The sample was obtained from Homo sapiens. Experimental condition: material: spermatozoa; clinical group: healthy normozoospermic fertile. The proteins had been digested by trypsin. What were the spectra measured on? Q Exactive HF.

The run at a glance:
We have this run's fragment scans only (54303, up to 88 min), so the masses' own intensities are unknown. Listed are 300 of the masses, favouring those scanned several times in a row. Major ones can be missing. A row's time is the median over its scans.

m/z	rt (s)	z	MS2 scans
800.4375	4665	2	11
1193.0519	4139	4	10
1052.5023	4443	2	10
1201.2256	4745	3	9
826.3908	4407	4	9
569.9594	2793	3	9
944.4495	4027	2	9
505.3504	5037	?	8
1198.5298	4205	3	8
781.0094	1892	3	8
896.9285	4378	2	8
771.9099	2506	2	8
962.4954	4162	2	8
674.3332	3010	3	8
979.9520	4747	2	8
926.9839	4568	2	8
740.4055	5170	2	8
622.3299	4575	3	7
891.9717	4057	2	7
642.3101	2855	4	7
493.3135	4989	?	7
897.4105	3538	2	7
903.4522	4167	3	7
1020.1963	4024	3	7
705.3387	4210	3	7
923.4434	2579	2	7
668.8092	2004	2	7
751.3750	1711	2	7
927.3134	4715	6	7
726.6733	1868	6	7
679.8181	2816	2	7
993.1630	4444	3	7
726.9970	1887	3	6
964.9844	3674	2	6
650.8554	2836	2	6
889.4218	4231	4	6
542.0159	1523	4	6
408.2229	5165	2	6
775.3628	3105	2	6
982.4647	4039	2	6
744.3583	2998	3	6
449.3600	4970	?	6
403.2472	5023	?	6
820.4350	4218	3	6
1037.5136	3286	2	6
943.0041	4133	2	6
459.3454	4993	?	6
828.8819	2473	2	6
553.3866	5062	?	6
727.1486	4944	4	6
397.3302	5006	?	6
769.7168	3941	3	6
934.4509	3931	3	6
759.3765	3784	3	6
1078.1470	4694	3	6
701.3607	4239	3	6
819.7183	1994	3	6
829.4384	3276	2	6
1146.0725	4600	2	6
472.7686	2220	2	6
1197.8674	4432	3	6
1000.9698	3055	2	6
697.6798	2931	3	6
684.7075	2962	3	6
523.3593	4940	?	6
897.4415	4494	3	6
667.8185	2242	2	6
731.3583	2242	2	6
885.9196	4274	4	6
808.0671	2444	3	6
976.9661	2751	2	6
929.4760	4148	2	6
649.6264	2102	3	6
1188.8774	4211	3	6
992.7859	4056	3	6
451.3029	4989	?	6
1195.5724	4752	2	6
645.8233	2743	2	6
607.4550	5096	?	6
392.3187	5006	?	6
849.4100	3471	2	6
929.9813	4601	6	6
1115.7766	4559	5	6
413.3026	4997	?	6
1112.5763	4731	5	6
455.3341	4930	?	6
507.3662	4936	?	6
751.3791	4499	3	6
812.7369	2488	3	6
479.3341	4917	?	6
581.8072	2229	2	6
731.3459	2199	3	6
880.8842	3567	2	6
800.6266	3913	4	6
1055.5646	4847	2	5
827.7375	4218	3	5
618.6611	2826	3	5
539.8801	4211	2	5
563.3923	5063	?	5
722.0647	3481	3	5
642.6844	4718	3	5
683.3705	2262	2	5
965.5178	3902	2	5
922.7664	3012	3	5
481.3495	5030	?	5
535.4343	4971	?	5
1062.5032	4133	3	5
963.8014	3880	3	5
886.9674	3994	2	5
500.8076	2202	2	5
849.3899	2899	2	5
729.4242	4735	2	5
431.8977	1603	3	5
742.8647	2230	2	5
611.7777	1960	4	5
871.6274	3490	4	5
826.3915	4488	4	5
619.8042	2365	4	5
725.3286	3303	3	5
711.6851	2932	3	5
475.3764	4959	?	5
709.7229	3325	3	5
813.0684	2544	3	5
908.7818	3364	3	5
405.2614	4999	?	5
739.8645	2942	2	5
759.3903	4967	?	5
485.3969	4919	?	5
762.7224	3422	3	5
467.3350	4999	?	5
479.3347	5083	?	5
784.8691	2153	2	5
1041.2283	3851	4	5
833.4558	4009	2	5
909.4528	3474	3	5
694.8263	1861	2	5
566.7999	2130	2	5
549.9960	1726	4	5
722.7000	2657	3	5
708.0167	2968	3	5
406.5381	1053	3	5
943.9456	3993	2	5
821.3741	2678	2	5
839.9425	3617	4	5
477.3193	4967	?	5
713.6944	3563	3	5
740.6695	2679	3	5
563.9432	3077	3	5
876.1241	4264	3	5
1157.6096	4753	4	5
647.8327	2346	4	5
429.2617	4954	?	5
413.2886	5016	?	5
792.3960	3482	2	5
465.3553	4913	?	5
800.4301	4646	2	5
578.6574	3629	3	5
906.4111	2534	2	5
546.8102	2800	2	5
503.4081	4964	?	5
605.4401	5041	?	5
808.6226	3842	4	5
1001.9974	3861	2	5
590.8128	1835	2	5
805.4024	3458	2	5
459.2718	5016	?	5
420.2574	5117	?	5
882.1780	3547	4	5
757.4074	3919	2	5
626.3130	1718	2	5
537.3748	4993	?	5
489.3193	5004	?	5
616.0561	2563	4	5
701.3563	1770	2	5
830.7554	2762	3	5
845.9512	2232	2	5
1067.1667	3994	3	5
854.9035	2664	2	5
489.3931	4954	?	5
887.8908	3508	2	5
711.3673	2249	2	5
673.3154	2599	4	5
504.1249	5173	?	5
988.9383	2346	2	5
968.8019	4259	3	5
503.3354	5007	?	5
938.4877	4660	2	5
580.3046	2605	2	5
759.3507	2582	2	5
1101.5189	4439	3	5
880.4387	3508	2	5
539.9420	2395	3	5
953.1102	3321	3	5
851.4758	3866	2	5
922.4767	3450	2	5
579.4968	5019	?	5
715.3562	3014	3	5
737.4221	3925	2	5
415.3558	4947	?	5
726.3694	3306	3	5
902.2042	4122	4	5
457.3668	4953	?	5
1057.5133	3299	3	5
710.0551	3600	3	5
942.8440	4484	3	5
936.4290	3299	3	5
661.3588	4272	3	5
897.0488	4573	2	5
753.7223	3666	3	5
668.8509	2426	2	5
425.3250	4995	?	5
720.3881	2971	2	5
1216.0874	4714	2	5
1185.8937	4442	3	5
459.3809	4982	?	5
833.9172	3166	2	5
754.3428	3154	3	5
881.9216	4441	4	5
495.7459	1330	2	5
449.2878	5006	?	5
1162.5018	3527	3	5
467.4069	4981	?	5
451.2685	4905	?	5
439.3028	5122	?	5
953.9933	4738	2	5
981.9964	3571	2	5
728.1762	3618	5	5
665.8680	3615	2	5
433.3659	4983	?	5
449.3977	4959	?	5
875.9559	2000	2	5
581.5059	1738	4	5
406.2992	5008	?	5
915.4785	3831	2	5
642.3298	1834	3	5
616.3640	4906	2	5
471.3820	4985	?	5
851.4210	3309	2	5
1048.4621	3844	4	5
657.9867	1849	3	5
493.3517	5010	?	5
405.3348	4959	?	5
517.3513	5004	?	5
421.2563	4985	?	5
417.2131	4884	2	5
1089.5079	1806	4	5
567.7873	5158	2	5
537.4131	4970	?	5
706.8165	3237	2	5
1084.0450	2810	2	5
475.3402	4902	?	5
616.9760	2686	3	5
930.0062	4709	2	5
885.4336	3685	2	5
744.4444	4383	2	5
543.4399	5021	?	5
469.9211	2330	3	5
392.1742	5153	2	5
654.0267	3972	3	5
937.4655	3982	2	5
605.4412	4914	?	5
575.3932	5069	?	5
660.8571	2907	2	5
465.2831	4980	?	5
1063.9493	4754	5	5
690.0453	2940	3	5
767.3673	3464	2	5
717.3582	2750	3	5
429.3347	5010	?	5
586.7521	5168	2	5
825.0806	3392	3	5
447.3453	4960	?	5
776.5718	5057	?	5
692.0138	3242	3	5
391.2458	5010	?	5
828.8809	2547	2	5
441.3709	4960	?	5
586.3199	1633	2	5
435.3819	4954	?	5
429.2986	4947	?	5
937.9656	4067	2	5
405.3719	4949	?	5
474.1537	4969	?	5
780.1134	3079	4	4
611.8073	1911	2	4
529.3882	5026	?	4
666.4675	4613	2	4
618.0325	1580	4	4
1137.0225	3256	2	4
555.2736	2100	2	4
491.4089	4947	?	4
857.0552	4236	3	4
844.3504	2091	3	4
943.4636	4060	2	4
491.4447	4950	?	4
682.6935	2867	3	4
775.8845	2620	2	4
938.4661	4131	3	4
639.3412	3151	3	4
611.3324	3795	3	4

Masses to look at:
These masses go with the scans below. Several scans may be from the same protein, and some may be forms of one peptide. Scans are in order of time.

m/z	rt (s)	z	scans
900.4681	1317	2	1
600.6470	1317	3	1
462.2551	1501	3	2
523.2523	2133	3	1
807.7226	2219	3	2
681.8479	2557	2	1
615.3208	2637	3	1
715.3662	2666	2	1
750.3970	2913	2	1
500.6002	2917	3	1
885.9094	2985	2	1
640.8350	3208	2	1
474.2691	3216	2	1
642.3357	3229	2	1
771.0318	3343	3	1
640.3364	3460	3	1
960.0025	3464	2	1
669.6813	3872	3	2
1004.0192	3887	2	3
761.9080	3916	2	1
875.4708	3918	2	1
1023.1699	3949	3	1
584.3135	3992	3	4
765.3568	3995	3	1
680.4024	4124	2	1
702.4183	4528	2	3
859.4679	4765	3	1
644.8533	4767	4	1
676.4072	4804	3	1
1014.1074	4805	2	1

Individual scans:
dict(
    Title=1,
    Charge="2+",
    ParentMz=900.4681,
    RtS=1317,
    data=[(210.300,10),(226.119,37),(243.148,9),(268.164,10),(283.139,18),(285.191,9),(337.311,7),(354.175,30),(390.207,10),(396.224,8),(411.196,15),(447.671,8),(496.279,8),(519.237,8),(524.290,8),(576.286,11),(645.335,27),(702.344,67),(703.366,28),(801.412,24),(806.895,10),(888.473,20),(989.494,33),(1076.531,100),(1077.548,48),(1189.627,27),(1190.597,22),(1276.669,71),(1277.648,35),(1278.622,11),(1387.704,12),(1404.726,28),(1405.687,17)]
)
Candidate sequences:
* IGPQQSISTSVGPSASQR 0.99
Ion assignments: 390.207 (y3), 645.335 (y6), 702.344 (y7), 801.412 (y8), 989.494 (y10), 1076.531 (y11), 1189.627 (y12), 1276.669 (y13), 1404.726 (y14), 268.164 (b3), 396.224 (b4), 524.290 (b5), 1387.704 (y14-NH3), 806.895 (y16-NH3^2+), 226.119 (int(PQ)), 283.139 (int(GPQ)), 354.175 (int(PQQ)), 411.196 (int(GPQQ))

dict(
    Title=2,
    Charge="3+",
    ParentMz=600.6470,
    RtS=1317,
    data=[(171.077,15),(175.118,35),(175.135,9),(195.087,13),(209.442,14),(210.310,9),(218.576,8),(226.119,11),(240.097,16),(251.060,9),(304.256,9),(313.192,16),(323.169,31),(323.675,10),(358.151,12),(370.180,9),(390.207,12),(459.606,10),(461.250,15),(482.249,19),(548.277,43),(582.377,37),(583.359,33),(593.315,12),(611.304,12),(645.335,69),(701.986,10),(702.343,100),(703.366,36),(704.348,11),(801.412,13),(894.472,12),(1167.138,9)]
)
Same neutral mass as scan 1, in a different charge state and at about the same time. The peaks in common include scan 1's y3, y6, y7 and y8.
Candidate sequences:
* IGPQQSISTSVGPSASQR 0.90
Ion assignments: 175.118 (y1), 390.207 (y3), 461.250 (y4), 548.277 (y5), 645.335 (y6), 323.169 (y6^2+), 702.343 (y7), 801.412 (y8), 611.304 (b6), 593.315 (b6-H2O), 894.472 (b9-H2O), 226.119 (int(PQ))

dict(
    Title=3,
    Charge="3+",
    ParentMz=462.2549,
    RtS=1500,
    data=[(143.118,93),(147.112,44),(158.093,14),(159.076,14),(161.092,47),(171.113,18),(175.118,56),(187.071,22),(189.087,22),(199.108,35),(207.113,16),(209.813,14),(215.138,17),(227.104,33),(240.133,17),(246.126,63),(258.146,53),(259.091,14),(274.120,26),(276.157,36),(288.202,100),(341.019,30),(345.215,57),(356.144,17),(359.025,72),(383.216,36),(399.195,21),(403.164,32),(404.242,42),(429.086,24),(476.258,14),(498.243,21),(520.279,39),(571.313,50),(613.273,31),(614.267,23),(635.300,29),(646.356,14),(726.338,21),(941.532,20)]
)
Candidate sequences:
* AVC(cam)LELKPEPTK 0.90
Ion assignments: 147.112 (y1), 345.215 (y3), 571.313 (y5), 941.532 (y8), 171.113 (b2), 143.118 (a2), 403.164 (int(C(cam)LE))

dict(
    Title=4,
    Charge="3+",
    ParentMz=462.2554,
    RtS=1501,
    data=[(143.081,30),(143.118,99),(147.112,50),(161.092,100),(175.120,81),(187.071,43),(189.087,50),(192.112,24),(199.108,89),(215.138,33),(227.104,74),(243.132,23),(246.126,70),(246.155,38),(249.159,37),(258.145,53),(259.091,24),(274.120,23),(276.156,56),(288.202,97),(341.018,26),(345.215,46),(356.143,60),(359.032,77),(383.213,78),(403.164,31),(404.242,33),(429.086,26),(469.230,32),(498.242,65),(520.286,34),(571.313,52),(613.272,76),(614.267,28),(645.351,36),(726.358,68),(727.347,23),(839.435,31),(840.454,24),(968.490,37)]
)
Same precursor as scan 3 and at about the same time. Recurring here: scan 3's y1, y3 and y5.
Candidate sequences:
* AVC(cam)LELKPEPTK 0.90
Ion assignments: 147.112 (y1), 345.215 (y3), 571.313 (y5), 143.118 (a2)

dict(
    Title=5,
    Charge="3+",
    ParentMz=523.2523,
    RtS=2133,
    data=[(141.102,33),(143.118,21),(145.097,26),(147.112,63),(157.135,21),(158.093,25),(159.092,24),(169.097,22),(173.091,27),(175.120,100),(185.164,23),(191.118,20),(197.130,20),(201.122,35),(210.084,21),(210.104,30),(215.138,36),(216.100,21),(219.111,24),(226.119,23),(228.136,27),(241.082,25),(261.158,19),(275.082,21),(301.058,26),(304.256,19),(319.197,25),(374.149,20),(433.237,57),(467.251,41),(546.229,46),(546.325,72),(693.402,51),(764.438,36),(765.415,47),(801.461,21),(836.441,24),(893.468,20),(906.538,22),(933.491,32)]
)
Candidate sequences:
* TAC(cam)NVEEAFINTAK 0.99
Ion assignments: 147.112 (y1), 319.197 (y3), 433.237 (y4), 546.325 (y5), 693.402 (y6), 764.438 (y7), 893.468 (y8), 173.091 (b2), 546.229 (b5), 201.122 (y2-NH3), 145.097 (a2), 374.149 (int(C(cam)NV))

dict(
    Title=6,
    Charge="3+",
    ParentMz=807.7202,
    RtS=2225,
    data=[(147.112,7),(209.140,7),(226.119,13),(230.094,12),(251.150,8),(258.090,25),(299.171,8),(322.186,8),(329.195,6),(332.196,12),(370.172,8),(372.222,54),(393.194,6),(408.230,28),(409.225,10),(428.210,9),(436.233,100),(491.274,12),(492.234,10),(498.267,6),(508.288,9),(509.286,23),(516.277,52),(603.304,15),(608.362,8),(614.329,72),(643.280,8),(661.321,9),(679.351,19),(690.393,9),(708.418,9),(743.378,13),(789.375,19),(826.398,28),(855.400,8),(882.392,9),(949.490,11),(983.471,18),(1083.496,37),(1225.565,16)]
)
Candidate sequences:
* PLHSYEQQLELPC(cam)PDPSTPGR 0.90
Ion assignments: 329.195 (y3), 614.329 (y6), 826.398 (y8), 1083.496 (y10), 855.400 (b7), 428.210 (b7^2+), 983.471 (b8), 492.234 (b8^2+), 1225.565 (b10), 661.321 (b11-NH3^2+), 789.375 (b13-H2O^2+)

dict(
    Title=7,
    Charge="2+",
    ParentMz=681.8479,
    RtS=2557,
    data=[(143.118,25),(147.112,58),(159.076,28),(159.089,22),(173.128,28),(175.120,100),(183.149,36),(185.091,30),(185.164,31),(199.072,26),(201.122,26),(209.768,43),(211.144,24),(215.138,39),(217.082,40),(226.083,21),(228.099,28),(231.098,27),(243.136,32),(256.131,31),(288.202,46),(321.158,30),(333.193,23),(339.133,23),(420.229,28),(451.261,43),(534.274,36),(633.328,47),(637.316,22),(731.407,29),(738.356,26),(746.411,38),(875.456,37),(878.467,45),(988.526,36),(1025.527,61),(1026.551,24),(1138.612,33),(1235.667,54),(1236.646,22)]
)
Candidate sequences:
* ASSELELVNSWK 0.99
Ion assignments: 147.112 (y1), 333.193 (y2), 420.229 (y3), 534.274 (y4), 633.328 (y5), 746.411 (y6), 875.456 (y7), 159.076 (b2), 637.316 (y11-H2O^2+), 228.099 (b3-H2O), 159.089 (imm W)

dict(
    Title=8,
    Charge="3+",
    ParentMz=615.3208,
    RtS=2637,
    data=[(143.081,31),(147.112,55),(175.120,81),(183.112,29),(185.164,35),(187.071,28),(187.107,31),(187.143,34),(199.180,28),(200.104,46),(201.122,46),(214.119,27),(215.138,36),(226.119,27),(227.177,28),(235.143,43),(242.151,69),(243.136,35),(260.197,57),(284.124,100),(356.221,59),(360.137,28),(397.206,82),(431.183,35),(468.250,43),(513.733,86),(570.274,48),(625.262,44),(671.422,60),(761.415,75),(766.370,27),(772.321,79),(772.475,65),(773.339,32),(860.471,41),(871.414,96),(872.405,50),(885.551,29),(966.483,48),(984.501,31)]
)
Candidate sequences:
* NSSHAGAFVIVTEEAIAK 0.65
Ion assignments: 147.112 (y1), 761.415 (y7), 860.471 (y8), 625.262 (b7), 871.414 (b9), 984.501 (b10), 201.122 (y2-NH3), 966.483 (b10-H2O), 200.104 (int(AGA)), 431.183 (int(TEEA))

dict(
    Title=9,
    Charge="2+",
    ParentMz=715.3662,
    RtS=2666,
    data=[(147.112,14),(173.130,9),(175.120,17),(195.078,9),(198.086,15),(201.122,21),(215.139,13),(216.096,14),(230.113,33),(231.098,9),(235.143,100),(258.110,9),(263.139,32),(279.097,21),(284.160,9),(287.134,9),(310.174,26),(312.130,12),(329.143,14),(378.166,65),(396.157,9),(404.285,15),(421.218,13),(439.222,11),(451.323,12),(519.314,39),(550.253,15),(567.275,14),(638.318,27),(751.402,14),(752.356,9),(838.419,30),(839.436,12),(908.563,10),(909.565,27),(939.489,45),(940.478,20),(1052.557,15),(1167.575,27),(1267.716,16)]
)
Candidate sequences:
* VYDLTSLAQEYK 0.99
Ion assignments: 147.112 (y1), 310.174 (y2), 439.222 (y3), 567.275 (y4), 638.318 (y5), 751.402 (y6), 838.419 (y7), 939.489 (y8), 1052.557 (y9), 1167.575 (y10), 263.139 (b2), 378.166 (b3), 550.253 (y4-NH3), 235.143 (a2), 201.122 (int(SL)), 215.139 (int(LT)), 230.113 (int(QE-CO)), 258.110 (int(QE)), 279.097 (int(YD)), 329.143 (int(AQE))

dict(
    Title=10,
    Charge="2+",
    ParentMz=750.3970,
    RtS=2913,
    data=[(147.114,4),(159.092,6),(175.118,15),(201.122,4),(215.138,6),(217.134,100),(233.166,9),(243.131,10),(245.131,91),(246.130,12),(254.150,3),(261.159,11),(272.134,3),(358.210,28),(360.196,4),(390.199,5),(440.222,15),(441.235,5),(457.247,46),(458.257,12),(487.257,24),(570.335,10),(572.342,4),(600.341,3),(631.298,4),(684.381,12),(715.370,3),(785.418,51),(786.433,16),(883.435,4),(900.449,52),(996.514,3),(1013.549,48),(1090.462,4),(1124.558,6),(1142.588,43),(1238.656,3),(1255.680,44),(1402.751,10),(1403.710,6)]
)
Candidate sequences:
* PFLELDTNLPANR 0.99
Ion assignments: 175.118 (y1), 360.196 (y3), 457.247 (y4), 570.335 (y5), 684.381 (y6), 785.418 (y7), 900.449 (y8), 1013.549 (y9), 1142.588 (y10), 1255.680 (y11), 1402.751 (y12), 245.131 (b2), 358.210 (b3), 487.257 (b4), 600.341 (b5), 715.370 (b6), 272.134 (y2-NH3), 440.222 (y4-NH3), 883.435 (y8-NH3), 996.514 (y9-NH3), 1124.558 (y10-H2O), 1238.656 (y11-NH3), 217.134 (a2), 233.166 (int(FL-CO)), 261.159 (int(FL))

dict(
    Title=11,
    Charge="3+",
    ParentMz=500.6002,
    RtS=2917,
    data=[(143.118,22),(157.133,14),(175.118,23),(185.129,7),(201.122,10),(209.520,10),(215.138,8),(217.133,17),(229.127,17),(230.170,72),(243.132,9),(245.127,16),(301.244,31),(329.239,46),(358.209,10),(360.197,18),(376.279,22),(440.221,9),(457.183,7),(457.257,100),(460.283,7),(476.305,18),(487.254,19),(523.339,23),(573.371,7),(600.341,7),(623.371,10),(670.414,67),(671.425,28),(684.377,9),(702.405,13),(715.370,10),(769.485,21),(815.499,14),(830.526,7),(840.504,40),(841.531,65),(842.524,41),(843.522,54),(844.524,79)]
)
Same neutral mass as scan 10, at another charge and at about the same time. The peaks in common include that scan's b3, b4, b5, b6, y1, y3, y4 and y6.
Candidate sequences:
* PFLELDTNLPANR 0.99
Ion assignments: 175.118 (y1), 360.197 (y3), 457.257 (y4), 229.127 (y4^2+), 684.377 (y6), 245.127 (b2), 358.209 (b3), 487.254 (b4), 600.341 (b5), 715.370 (b6), 440.221 (y4-NH3), 217.133 (a2)

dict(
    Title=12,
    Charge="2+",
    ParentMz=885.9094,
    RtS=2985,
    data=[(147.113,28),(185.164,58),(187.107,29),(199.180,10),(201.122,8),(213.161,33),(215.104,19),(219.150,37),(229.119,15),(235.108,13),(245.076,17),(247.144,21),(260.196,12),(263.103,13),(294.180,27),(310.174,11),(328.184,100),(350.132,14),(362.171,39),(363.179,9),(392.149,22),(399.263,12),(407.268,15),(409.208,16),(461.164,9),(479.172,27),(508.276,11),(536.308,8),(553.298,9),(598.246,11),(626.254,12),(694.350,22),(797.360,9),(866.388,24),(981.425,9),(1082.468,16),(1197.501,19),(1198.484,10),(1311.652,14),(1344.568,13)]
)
Candidate sequences:
* VIDVFDTDGDGEVDFK 0.99
Ion assignments: 147.113 (y1), 294.180 (y2), 409.208 (y3), 508.276 (y4), 694.350 (y6), 866.388 (y8), 981.425 (y9), 1082.468 (y10), 1197.501 (y11), 1344.568 (y12), 213.161 (b2), 328.184 (b3), 310.174 (b3-H2O), 185.164 (a2), 187.107 (int(DV-CO)), 201.122 (int(ID-CO)), 215.104 (int(DV)), 219.150 (int(VF-CO)), 229.119 (int(ID)), 235.108 (int(FD-CO)), 247.144 (int(VF)), 263.103 (int(FD)), 362.171 (int(DVF))

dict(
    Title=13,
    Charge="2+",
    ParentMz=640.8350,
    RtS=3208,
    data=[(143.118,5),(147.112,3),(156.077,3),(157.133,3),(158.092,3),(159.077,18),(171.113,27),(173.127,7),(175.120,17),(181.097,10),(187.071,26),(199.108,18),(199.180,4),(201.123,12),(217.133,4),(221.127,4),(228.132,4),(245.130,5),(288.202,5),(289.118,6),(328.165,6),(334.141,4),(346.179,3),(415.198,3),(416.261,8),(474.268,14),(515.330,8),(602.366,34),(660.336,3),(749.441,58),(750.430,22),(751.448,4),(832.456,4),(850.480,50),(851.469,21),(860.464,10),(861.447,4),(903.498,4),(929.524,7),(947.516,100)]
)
Candidate sequences:
* DAFPTFSVQLR 0.99
Ion assignments: 175.120 (y1), 288.202 (y2), 416.261 (y3), 515.330 (y4), 602.366 (y5), 749.441 (y6), 850.480 (y7), 947.516 (y8), 474.268 (y8^2+), 187.071 (b2), 334.141 (b3), 158.092 (y1-NH3), 832.456 (y7-H2O), 929.524 (y8-H2O), 159.077 (a2), 171.113 (int(PT-CO)), 181.097 (int(PT-H2O)), 199.108 (int(PT)), 217.133 (int(FP-CO)), 228.132 (int(VQ)), 245.130 (int(FP)), 328.165 (int(FPT-H2O)), 346.179 (int(FPT)), 660.336 (int(PTFSVQ))

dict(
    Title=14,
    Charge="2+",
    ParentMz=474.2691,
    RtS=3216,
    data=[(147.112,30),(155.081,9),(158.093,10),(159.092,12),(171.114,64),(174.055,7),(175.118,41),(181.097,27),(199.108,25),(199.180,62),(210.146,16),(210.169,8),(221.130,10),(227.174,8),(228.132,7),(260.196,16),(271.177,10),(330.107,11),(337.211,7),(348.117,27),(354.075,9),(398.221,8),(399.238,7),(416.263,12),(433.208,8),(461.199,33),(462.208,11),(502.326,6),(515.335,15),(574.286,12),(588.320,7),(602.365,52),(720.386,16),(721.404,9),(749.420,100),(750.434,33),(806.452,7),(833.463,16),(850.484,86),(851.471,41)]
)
Relative to scan 13, this peptide measures about 333.13 Da lighter. Shared peaks include that scan's y1, y3, y4, y5 and y7.
Candidate sequences:
* PTFSVQLR 0.99
Ion assignments: 175.118 (y1), 416.263 (y3), 515.335 (y4), 602.365 (y5), 749.420 (y6), 850.484 (y7), 199.108 (b2), 433.208 (b4), 158.093 (y1-NH3), 271.177 (y2-NH3), 399.238 (y3-NH3), 833.463 (y7-NH3), 181.097 (b2-H2O), 171.114 (a2)

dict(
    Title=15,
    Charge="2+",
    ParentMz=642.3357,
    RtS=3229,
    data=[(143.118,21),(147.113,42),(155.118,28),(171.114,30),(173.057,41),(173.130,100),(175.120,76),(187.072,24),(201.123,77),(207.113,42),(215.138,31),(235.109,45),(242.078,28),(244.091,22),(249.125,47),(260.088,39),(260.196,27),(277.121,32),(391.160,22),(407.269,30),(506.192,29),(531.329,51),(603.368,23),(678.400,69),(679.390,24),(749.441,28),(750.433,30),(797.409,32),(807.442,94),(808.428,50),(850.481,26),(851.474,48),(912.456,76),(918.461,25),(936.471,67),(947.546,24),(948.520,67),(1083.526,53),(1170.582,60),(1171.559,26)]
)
Candidate sequences:
* ISFEEFSAVVR 0.99
Ion assignments: 175.120 (y1), 531.329 (y5), 678.400 (y6), 807.442 (y7), 936.471 (y8), 1170.582 (y10), 201.123 (b2), 918.461 (y8-H2O), 173.130 (a2)

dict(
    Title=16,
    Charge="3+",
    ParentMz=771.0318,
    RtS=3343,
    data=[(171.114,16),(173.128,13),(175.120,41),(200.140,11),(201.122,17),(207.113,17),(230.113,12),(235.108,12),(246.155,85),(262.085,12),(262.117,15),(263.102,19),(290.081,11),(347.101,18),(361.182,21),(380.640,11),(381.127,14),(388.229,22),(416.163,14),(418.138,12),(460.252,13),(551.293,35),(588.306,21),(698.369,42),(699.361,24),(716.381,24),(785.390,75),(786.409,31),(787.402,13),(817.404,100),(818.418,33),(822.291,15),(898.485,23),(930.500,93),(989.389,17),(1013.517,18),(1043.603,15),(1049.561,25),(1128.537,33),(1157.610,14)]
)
Candidate sequences:
* C(cam)EGAC(cam)ISAASFNIITQQVDAR 0.99
Ion assignments: 175.120 (y1), 246.155 (y2), 361.182 (y3), 460.252 (y4), 588.306 (y5), 716.381 (y6), 817.404 (y7), 930.500 (y8), 1043.603 (y9), 1157.610 (y10), 290.081 (b2), 347.101 (b3), 418.138 (b4), 698.369 (y6-H2O), 989.389 (b10-H2O), 262.085 (a2), 173.128 (int(IS-CO)), 201.122 (int(IS)), 207.113 (int(SF-CO)), 230.113 (int(TQ)), 235.108 (int(SF)), 262.117 (int(FN))

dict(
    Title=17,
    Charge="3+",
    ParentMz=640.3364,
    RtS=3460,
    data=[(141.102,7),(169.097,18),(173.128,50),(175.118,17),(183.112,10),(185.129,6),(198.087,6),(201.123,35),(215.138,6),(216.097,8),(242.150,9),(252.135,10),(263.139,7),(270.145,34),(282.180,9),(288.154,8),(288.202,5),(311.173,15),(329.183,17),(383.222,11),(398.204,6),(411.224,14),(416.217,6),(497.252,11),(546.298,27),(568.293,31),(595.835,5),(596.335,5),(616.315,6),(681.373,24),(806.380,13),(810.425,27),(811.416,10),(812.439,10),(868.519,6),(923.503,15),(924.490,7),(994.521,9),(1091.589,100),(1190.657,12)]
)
Candidate sequences:
* IC(cam)TQLLTLVAPEC(cam)SVSK 0.60
* TVLSNVQEELDRMTRK 0.05
Ion assignments (best match): 806.380 (y7), 616.315 (b5), 812.439 (b7-H2O)

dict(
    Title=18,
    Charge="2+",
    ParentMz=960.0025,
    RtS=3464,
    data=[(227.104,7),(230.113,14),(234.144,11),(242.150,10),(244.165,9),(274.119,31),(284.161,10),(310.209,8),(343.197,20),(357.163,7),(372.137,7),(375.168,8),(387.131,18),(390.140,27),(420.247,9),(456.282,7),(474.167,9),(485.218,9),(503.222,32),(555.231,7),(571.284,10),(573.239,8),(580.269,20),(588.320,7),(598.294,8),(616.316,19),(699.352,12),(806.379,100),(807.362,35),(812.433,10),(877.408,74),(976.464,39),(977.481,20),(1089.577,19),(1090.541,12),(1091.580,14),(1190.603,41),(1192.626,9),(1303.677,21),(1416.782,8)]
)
Candidate sequences:
* IC(cam)TQLLTLVAPEC(cam)SVSK 0.99
Ion assignments: 234.144 (y2), 420.247 (y4), 580.269 (y5), 806.379 (y7), 877.408 (y8), 976.464 (y9), 1089.577 (y10), 1190.603 (y11), 1303.677 (y12), 1416.782 (y13), 274.119 (b2), 375.168 (b3), 503.222 (b4), 616.316 (b5), 357.163 (b3-H2O), 485.218 (b4-H2O), 598.294 (b5-H2O), 812.433 (b7-H2O), 227.104 (int(PE)), 230.113 (int(TQ)), 242.150 (int(QL)), 343.197 (int(TQL)), 387.131 (int(PEC(cam))), 390.140 (int(C(cam)TQ)), 456.282 (int(TQLL)), 474.167 (int(PEC(cam)S))

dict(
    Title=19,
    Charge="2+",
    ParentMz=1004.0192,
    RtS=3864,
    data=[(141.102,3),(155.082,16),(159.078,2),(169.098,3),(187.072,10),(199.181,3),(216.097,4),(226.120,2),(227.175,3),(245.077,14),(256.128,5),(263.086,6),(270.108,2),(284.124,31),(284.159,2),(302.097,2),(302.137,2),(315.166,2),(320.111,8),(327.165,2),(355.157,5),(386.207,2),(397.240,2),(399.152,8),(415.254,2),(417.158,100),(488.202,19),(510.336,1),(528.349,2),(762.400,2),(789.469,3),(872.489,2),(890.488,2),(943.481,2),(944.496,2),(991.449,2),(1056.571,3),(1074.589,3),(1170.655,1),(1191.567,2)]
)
Candidate sequences:
* LLSTLFNTTTISQVAPGED 0.90
Ion assignments: 263.086 (y2), 320.111 (y3), 417.158 (y4), 488.202 (y5), 227.175 (b2), 415.254 (b4), 528.349 (b5), 890.488 (b8), 245.077 (y2-H2O), 302.097 (y3-H2O), 399.152 (y4-H2O), 397.240 (b4-H2O), 510.336 (b5-H2O), 872.489 (b8-H2O), 1074.589 (b10-H2O), 199.181 (a2), 141.102 (int(AP-CO)), 155.082 (int(PG)), 159.078 (int(GE-CO)), 169.098 (int(AP)), 187.072 (int(GE)), 216.097 (int(NT)), 226.120 (int(APG)), 284.124 (int(PGE)), 315.166 (int(SQV))

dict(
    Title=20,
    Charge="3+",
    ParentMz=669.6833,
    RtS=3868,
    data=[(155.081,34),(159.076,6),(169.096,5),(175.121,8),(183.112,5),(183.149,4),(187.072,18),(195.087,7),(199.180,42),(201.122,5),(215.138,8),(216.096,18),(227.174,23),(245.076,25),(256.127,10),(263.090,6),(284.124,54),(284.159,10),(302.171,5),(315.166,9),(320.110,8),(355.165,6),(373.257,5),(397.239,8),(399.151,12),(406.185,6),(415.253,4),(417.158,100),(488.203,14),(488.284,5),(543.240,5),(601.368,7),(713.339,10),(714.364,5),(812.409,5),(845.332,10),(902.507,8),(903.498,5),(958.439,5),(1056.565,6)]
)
Same neutral mass as scan 19, in a different charge state and at about the same time. The peaks in common include scan 19's b2, b4, y2, y3, y4 and y5.
Candidate sequences:
* LLSTLFNTTTISQVAPGED 0.90
Ion assignments: 263.090 (y2), 320.110 (y3), 417.158 (y4), 488.203 (y5), 227.174 (b2), 415.253 (b4), 245.076 (y2-H2O), 399.151 (y4-H2O), 397.239 (b4-H2O), 199.180 (a2), 155.081 (int(PG)), 159.076 (int(GE-CO)), 169.096 (int(AP)), 183.112 (int(LS-H2O)), 187.072 (int(GE)), 201.122 (int(LS)), 215.138 (int(TL)), 216.096 (int(NT)), 284.124 (int(PGE)), 284.159 (int(LST-H2O)), 302.171 (int(LST)), 315.166 (int(SQV))

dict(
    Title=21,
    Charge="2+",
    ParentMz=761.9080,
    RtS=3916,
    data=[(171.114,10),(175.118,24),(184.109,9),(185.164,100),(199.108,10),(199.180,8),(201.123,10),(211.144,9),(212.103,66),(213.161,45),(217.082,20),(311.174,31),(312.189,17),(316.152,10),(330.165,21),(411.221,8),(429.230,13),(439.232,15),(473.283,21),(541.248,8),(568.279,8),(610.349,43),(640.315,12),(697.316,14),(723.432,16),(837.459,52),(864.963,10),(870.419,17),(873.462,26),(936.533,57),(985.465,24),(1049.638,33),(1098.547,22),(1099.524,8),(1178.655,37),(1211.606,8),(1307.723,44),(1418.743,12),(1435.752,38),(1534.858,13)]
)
Candidate sequences:
* TPLLLDMVVHNDR 0.99
Ion assignments: 175.118 (y1), 541.248 (y4), 640.315 (y5), 870.419 (y7), 985.465 (y8), 1098.547 (y9), 1211.606 (y10), 199.108 (b2), 312.189 (b3), 171.114 (a2)

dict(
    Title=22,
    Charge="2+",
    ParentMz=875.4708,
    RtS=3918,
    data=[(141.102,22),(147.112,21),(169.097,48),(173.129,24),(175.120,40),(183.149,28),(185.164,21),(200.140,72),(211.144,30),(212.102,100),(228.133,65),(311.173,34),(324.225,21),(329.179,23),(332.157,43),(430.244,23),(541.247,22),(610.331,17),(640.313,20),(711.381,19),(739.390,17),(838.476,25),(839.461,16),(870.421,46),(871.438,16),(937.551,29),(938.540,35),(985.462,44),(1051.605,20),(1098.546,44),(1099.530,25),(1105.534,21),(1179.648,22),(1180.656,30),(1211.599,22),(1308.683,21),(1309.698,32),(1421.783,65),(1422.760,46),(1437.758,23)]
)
Against scan 21, the neutral mass is about 227.13 Da heavier. The peaks in common include that scan's y1, y4, y5, y7, y8, y9 and y10.
Candidate sequences:
* NITPLLLDMVVHNDR 0.99
Ion assignments: 175.120 (y1), 541.247 (y4), 640.313 (y5), 739.390 (y6), 870.421 (y7), 985.462 (y8), 1098.546 (y9), 1211.599 (y10), 1421.783 (y12), 711.381 (y12^2+), 228.133 (b2), 329.179 (b3), 311.173 (b3-H2O), 200.140 (a2), 183.149 (int(PL-CO)), 211.144 (int(PL)), 324.225 (int(PLL))

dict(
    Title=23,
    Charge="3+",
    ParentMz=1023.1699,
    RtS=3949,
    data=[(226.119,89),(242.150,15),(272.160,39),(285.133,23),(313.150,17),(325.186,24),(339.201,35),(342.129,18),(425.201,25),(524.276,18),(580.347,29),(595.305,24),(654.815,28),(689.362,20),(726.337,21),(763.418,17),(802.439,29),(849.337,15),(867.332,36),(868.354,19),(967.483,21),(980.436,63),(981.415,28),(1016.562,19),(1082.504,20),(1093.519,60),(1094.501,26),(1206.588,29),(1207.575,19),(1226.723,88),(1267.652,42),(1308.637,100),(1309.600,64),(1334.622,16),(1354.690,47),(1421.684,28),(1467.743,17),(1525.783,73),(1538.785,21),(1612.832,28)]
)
Candidate sequences:
* FHGTC(cam)TYILLQSPQLPEDGALMAVYDK 0.99
Ion assignments: 425.201 (y3), 524.276 (y4), 595.305 (y5), 726.337 (y6), 967.483 (y9), 1082.504 (y10), 1308.637 (y12), 654.815 (y12^2+), 285.133 (b2), 867.332 (b7), 980.436 (b8), 1093.519 (b9), 1206.588 (b10), 1421.684 (b12), 1354.690 (y24-H2O^2+), 849.337 (b7-H2O), 226.119 (int(PQ)), 242.150 (int(LQ)), 313.150 (int(QSP)), 339.201 (int(PQL)), 342.129 (int(PED))

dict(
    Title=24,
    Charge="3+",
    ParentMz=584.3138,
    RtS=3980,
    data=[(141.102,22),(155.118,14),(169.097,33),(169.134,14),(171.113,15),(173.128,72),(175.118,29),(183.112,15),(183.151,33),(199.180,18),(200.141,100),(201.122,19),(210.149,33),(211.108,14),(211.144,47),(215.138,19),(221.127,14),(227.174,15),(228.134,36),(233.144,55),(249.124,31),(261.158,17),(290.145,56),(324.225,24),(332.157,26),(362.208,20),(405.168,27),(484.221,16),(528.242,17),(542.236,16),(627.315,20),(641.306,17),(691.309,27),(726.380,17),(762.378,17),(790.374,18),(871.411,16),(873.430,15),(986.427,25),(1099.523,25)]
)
Against scan 22, this peptide measures about 0.99 Da heavier. The peaks in common include that scan's b2 and y1. Moved by the same mass: that scan's y4 to 542.236, y5 to 641.306, y7 to 871.411, y9 to 1099.523.
Candidate sequences:
* NITPLLLDMVVHN(deam)DR 0.99
Ion assignments: 175.118 (y1), 290.145 (y2), 405.168 (y3), 542.236 (y4), 641.306 (y5), 871.411 (y7), 986.427 (y8), 1099.523 (y9), 228.134 (b2), 211.108 (b2-NH3), 200.141 (a2), 324.225 (int(PLL))

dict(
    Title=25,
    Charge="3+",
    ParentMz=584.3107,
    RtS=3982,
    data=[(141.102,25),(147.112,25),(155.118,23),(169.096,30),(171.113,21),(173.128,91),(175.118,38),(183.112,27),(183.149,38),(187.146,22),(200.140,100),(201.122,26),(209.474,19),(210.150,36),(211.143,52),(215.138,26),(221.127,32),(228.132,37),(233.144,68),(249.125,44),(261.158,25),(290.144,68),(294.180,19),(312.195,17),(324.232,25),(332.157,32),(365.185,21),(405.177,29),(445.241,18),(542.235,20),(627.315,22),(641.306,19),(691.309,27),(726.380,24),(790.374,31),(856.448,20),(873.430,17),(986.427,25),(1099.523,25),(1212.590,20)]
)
The same precursor as scan 24 and at about the same time. Recurring here: scan 24's b2, y1, y2, y3, y4, y5, y8 and y9.
Candidate sequences:
* NITPLLLDMVVHN(deam)DR 0.99
Ion assignments: 175.118 (y1), 290.144 (y2), 405.177 (y3), 542.235 (y4), 641.306 (y5), 986.427 (y8), 1099.523 (y9), 1212.590 (y10), 228.132 (b2), 200.140 (a2)

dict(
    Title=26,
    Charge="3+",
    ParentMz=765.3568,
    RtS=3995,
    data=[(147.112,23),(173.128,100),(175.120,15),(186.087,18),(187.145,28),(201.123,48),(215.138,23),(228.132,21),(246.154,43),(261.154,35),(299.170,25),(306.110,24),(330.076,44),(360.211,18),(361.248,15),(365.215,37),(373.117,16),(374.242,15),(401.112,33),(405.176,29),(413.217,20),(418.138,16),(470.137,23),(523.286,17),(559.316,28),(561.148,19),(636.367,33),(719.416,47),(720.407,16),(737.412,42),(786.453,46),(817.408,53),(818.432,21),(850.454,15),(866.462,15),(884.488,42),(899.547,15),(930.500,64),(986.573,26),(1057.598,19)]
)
Candidate sequences:
* C(pyrocam)EGAC(cam)ISAASFNIITQQVDAR 0.40
Ion assignments: 175.120 (y1), 246.154 (y2), 817.408 (y7), 930.500 (y8), 330.076 (b3), 401.112 (b4), 561.148 (b5), 373.117 (a4), 418.138 (int(EGAC(cam)))

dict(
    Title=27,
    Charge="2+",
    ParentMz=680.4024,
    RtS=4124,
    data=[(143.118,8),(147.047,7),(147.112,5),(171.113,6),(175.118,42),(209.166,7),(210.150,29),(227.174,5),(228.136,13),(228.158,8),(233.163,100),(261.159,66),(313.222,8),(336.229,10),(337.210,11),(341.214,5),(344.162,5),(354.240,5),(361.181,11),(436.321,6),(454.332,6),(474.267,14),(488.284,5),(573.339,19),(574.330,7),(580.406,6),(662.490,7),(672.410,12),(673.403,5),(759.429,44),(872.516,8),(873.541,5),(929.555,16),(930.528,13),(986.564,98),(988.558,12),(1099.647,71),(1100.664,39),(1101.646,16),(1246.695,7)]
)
Candidate sequences:
* IFLGGLSVVLADR 0.99
Ion assignments: 175.118 (y1), 361.181 (y3), 474.267 (y4), 573.339 (y5), 672.410 (y6), 759.429 (y7), 872.516 (y8), 929.555 (y9), 986.564 (y10), 1099.647 (y11), 1246.695 (y12), 261.159 (b2), 488.284 (b5), 344.162 (y3-NH3), 233.163 (a2), 143.118 (int(LG-CO)), 171.113 (int(LG))

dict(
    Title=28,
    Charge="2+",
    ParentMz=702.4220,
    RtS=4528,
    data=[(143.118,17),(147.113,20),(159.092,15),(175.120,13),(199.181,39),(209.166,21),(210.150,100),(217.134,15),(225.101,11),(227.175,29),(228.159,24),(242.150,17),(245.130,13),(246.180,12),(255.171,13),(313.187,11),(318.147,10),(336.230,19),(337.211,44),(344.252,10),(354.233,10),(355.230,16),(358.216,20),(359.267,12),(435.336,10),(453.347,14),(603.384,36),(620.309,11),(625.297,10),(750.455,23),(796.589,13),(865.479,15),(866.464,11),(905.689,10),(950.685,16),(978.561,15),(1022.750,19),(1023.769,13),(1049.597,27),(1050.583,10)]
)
Candidate sequences:
* ILQAIDFPFLVK 0.99
Ion assignments: 147.113 (y1), 246.180 (y2), 359.267 (y3), 603.384 (y5), 750.455 (y6), 865.479 (y7), 978.561 (y8), 1049.597 (y9), 227.175 (b2), 355.230 (b3), 209.166 (b2-H2O), 199.181 (a2), 313.187 (int(LQA))

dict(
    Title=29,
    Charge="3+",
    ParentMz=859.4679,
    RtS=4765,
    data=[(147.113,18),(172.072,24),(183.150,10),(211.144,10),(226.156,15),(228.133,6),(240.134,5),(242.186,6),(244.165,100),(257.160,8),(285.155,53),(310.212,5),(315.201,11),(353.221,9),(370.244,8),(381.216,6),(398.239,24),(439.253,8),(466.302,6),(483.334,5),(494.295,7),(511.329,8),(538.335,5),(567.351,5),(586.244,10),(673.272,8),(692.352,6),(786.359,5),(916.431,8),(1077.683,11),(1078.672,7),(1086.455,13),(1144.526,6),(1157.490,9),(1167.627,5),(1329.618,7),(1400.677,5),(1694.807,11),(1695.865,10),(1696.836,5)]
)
Candidate sequences:
* GNLLLKPIVEVAGQDISHWFDPK 0.99
Ion assignments: 147.113 (y1), 244.165 (y2), 916.431 (y7), 1144.526 (y9), 1329.618 (y11), 1400.677 (y12), 172.072 (b2), 285.155 (b3), 398.239 (b4), 511.329 (b5), 1077.683 (b10), 226.156 (y2-H2O), 381.216 (b4-NH3), 494.295 (b5-NH3), 466.302 (b9-NH3^2+), 257.160 (a3), 370.244 (a4), 183.150 (int(PI-CO)), 211.144 (int(PI)), 228.133 (int(NL)), 242.186 (int(LK)), 310.212 (int(PIV)), 439.253 (int(PIVE)), 586.244 (int(HWFD))

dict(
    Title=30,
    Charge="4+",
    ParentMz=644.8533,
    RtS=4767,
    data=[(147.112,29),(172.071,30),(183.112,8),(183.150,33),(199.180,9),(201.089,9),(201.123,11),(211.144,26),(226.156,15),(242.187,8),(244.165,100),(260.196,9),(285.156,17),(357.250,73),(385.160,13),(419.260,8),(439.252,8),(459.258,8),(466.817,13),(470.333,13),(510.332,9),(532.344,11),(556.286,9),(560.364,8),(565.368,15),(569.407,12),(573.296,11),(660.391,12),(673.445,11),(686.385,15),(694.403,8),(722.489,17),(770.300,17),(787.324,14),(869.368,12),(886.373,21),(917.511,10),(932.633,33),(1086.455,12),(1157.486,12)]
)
The same neutral mass as scan 29, at another charge and at about the same time. Shared peaks include that scan's b2, b3, y1 and y2.
Candidate sequences:
* GNLLLKPIVEVAGQDISHWFDPK 0.60
Ion assignments: 147.112 (y1), 244.165 (y2), 172.071 (b2), 285.156 (b3), 226.156 (y2-H2O), 439.252 (int(PIVE))

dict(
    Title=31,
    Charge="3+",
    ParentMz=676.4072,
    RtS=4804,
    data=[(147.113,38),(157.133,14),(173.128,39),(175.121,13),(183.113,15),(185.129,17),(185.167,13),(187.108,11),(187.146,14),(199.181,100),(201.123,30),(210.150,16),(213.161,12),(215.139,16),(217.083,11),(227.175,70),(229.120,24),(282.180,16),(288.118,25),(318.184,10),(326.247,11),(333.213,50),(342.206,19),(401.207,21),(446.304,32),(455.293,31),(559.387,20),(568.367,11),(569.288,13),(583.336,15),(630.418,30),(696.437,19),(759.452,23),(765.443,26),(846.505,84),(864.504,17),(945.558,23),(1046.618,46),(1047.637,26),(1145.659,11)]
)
Candidate sequences:
* IIVELGASVVTVSEAIISVK 0.99
Ion assignments: 147.113 (y1), 333.213 (y3), 446.304 (y4), 559.387 (y5), 630.418 (y6), 759.452 (y7), 846.505 (y8), 945.558 (y9), 1046.618 (y10), 1145.659 (y11), 227.175 (b2), 326.247 (b3), 455.293 (b4), 568.367 (b5), 696.437 (b7), 215.139 (y4-NH3^2+), 765.443 (b8-H2O), 864.504 (b9-H2O), 199.181 (a2), 157.133 (int(AI-CO)), 173.128 (int(VT-CO)), 183.113 (int(VT-H2O)), 185.129 (int(AI)), 185.167 (int(IV-CO)), 187.108 (int(SV)), 201.123 (int(VT)), 213.161 (int(IV)), 217.083 (int(SE)), 229.120 (int(VE)), 288.118 (int(SEA)), 342.206 (int(IVE))

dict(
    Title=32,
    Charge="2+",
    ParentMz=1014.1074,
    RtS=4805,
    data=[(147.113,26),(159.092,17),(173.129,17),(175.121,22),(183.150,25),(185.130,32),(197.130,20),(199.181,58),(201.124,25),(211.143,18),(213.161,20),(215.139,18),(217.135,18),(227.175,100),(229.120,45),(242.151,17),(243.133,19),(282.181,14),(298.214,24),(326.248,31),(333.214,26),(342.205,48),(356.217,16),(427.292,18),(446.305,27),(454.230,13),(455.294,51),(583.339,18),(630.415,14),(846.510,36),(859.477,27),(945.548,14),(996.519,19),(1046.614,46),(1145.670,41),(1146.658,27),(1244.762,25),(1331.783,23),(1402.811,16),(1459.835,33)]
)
Same neutral mass as scan 31, at another charge and at about the same time. Recurring here: that scan's y1, y3, y4, y6, y8, y9, y10 and y11.
Candidate sequences:
* IIVELGASVVTVSEAIISVK 0.99
Ion assignments: 147.113 (y1), 333.214 (y3), 446.305 (y4), 630.415 (y6), 846.510 (y8), 945.548 (y9), 1046.614 (y10), 1145.670 (y11), 1244.762 (y12), 1331.783 (y13), 1402.811 (y14), 1459.835 (y15), 227.175 (b2), 326.248 (b3), 455.294 (b4), 199.181 (a2), 427.292 (a4), 173.129 (int(VT-CO)), 185.130 (int(AI)), 201.124 (int(VT)), 213.161 (int(IV)), 215.139 (int(EL-CO)), 229.120 (int(VE)), 242.151 (int(LGA)), 243.133 (int(EL)), 298.214 (int(AII)), 342.205 (int(IVE))

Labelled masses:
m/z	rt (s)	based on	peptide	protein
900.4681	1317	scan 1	IGPQQSISTSVGPSASQR	RAB2B
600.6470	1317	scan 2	IGPQQSISTSVGPSASQR	RAB2B
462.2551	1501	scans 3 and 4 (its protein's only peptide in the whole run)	AVC(cam)LELKPEPTK	TEX35 (rests on one peptide)
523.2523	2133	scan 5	TAC(cam)NVEEAFINTAK	RAB2B
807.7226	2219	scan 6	PLHSYEQQLELPC(cam)PDPSTPGR	MUC6
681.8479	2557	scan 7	ASSELELVNSWK	MUC6
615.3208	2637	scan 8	NSSHAGAFVIVTEEAIAK (uncertain)	AARS1, if the peptide is right
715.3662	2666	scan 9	VYDLTSLAQEYK	CYB5D1
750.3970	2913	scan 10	PFLELDTNLPANR	DDT (or a close relative)
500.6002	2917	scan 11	PFLELDTNLPANR	DDT (or a close relative)
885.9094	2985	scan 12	VIDVFDTDGDGEVDFK	PPP3R2
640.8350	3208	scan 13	DAFPTFSVQLR	MUC6
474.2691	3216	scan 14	PTFSVQLR	MUC6
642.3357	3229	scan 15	ISFEEFSAVVR	PPP3R2
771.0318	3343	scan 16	C(cam)EGAC(cam)ISAASFNIITQQVDAR	MUC6
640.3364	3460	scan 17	IC(cam)TQLLTLVAPEC(cam)SVSK (uncertain)	MUC6, if the peptide is right
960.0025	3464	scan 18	IC(cam)TQLLTLVAPEC(cam)SVSK	MUC6
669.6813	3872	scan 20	LLSTLFNTTTISQVAPGED	H2AB2 (or a close relative)
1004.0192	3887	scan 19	LLSTLFNTTTISQVAPGED	H2AB2 (or a close relative)
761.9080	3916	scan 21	TPLLLDMVVHNDR	H2AB2 (or a close relative)
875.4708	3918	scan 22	NITPLLLDMVVHNDR	H2AB2 (or a close relative)
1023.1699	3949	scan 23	FHGTC(cam)TYILLQSPQLPEDGALMAVYDK	MUC6
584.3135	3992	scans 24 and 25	NITPLLLDMVVHN(deam)DR	H2AB2 (or a close relative)
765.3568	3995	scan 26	C(pyrocam)EGAC(cam)ISAASFNIITQQVDAR (only a guess)	MUC6, if the peptide is right
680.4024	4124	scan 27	IFLGGLSVVLADR	MUC6
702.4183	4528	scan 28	ILQAIDFPFLVK	PRKACG
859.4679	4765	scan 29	GNLLLKPIVEVAGQDISHWFDPK	CYB5D1
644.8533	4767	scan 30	GNLLLKPIVEVAGQDISHWFDPK (uncertain)	CYB5D1, if the peptide is right
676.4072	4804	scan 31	IIVELGASVVTVSEAIISVK	MUC6
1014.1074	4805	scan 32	IIVELGASVVTVSEAIISVK	MUC6

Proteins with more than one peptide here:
- Scans 1, 2 and 5: 2 peptides of Ras-related protein Rab-2B (RAB2B, Q8WUD1). These scans cover residues 152-165 and 187-204 of its 216 residues.
- Scans 6, 7, 13, 14, 16, 18, 23, 27, 31 and 32: 9 peptides of Mucin-6 (MUC6, Q6W4X9). These scans cover residues 77-87, 97-116, 231-247, 415-441, 930-942, 1021-1032, 2372-2392 and 2398-2418 of its 2439 residues. Scans 17 and 26 may belong here too.
- Scans 9 and 29: 2 peptides of Cytochrome b5 domain-containing protein 1 (CYB5D1, Q6P9G0). These scans cover residues 42-76 of its 228 residues. Scan 30 may belong here too.
- Scans 12 and 15: 2 peptides of Calcineurin subunit B type 2 (PPP3R2, Q96LZ3). These scans cover residues 58-73 and 148-158 of its 170 residues.
- Scans 19, 20, 21, 22, 24 and 25: 3 peptides of Histone H2A-Bbd type 2/3 (H2AB2, P0C5Z0). These scans cover residues 82-115 of its 115 residues. Each could also come from a close relative.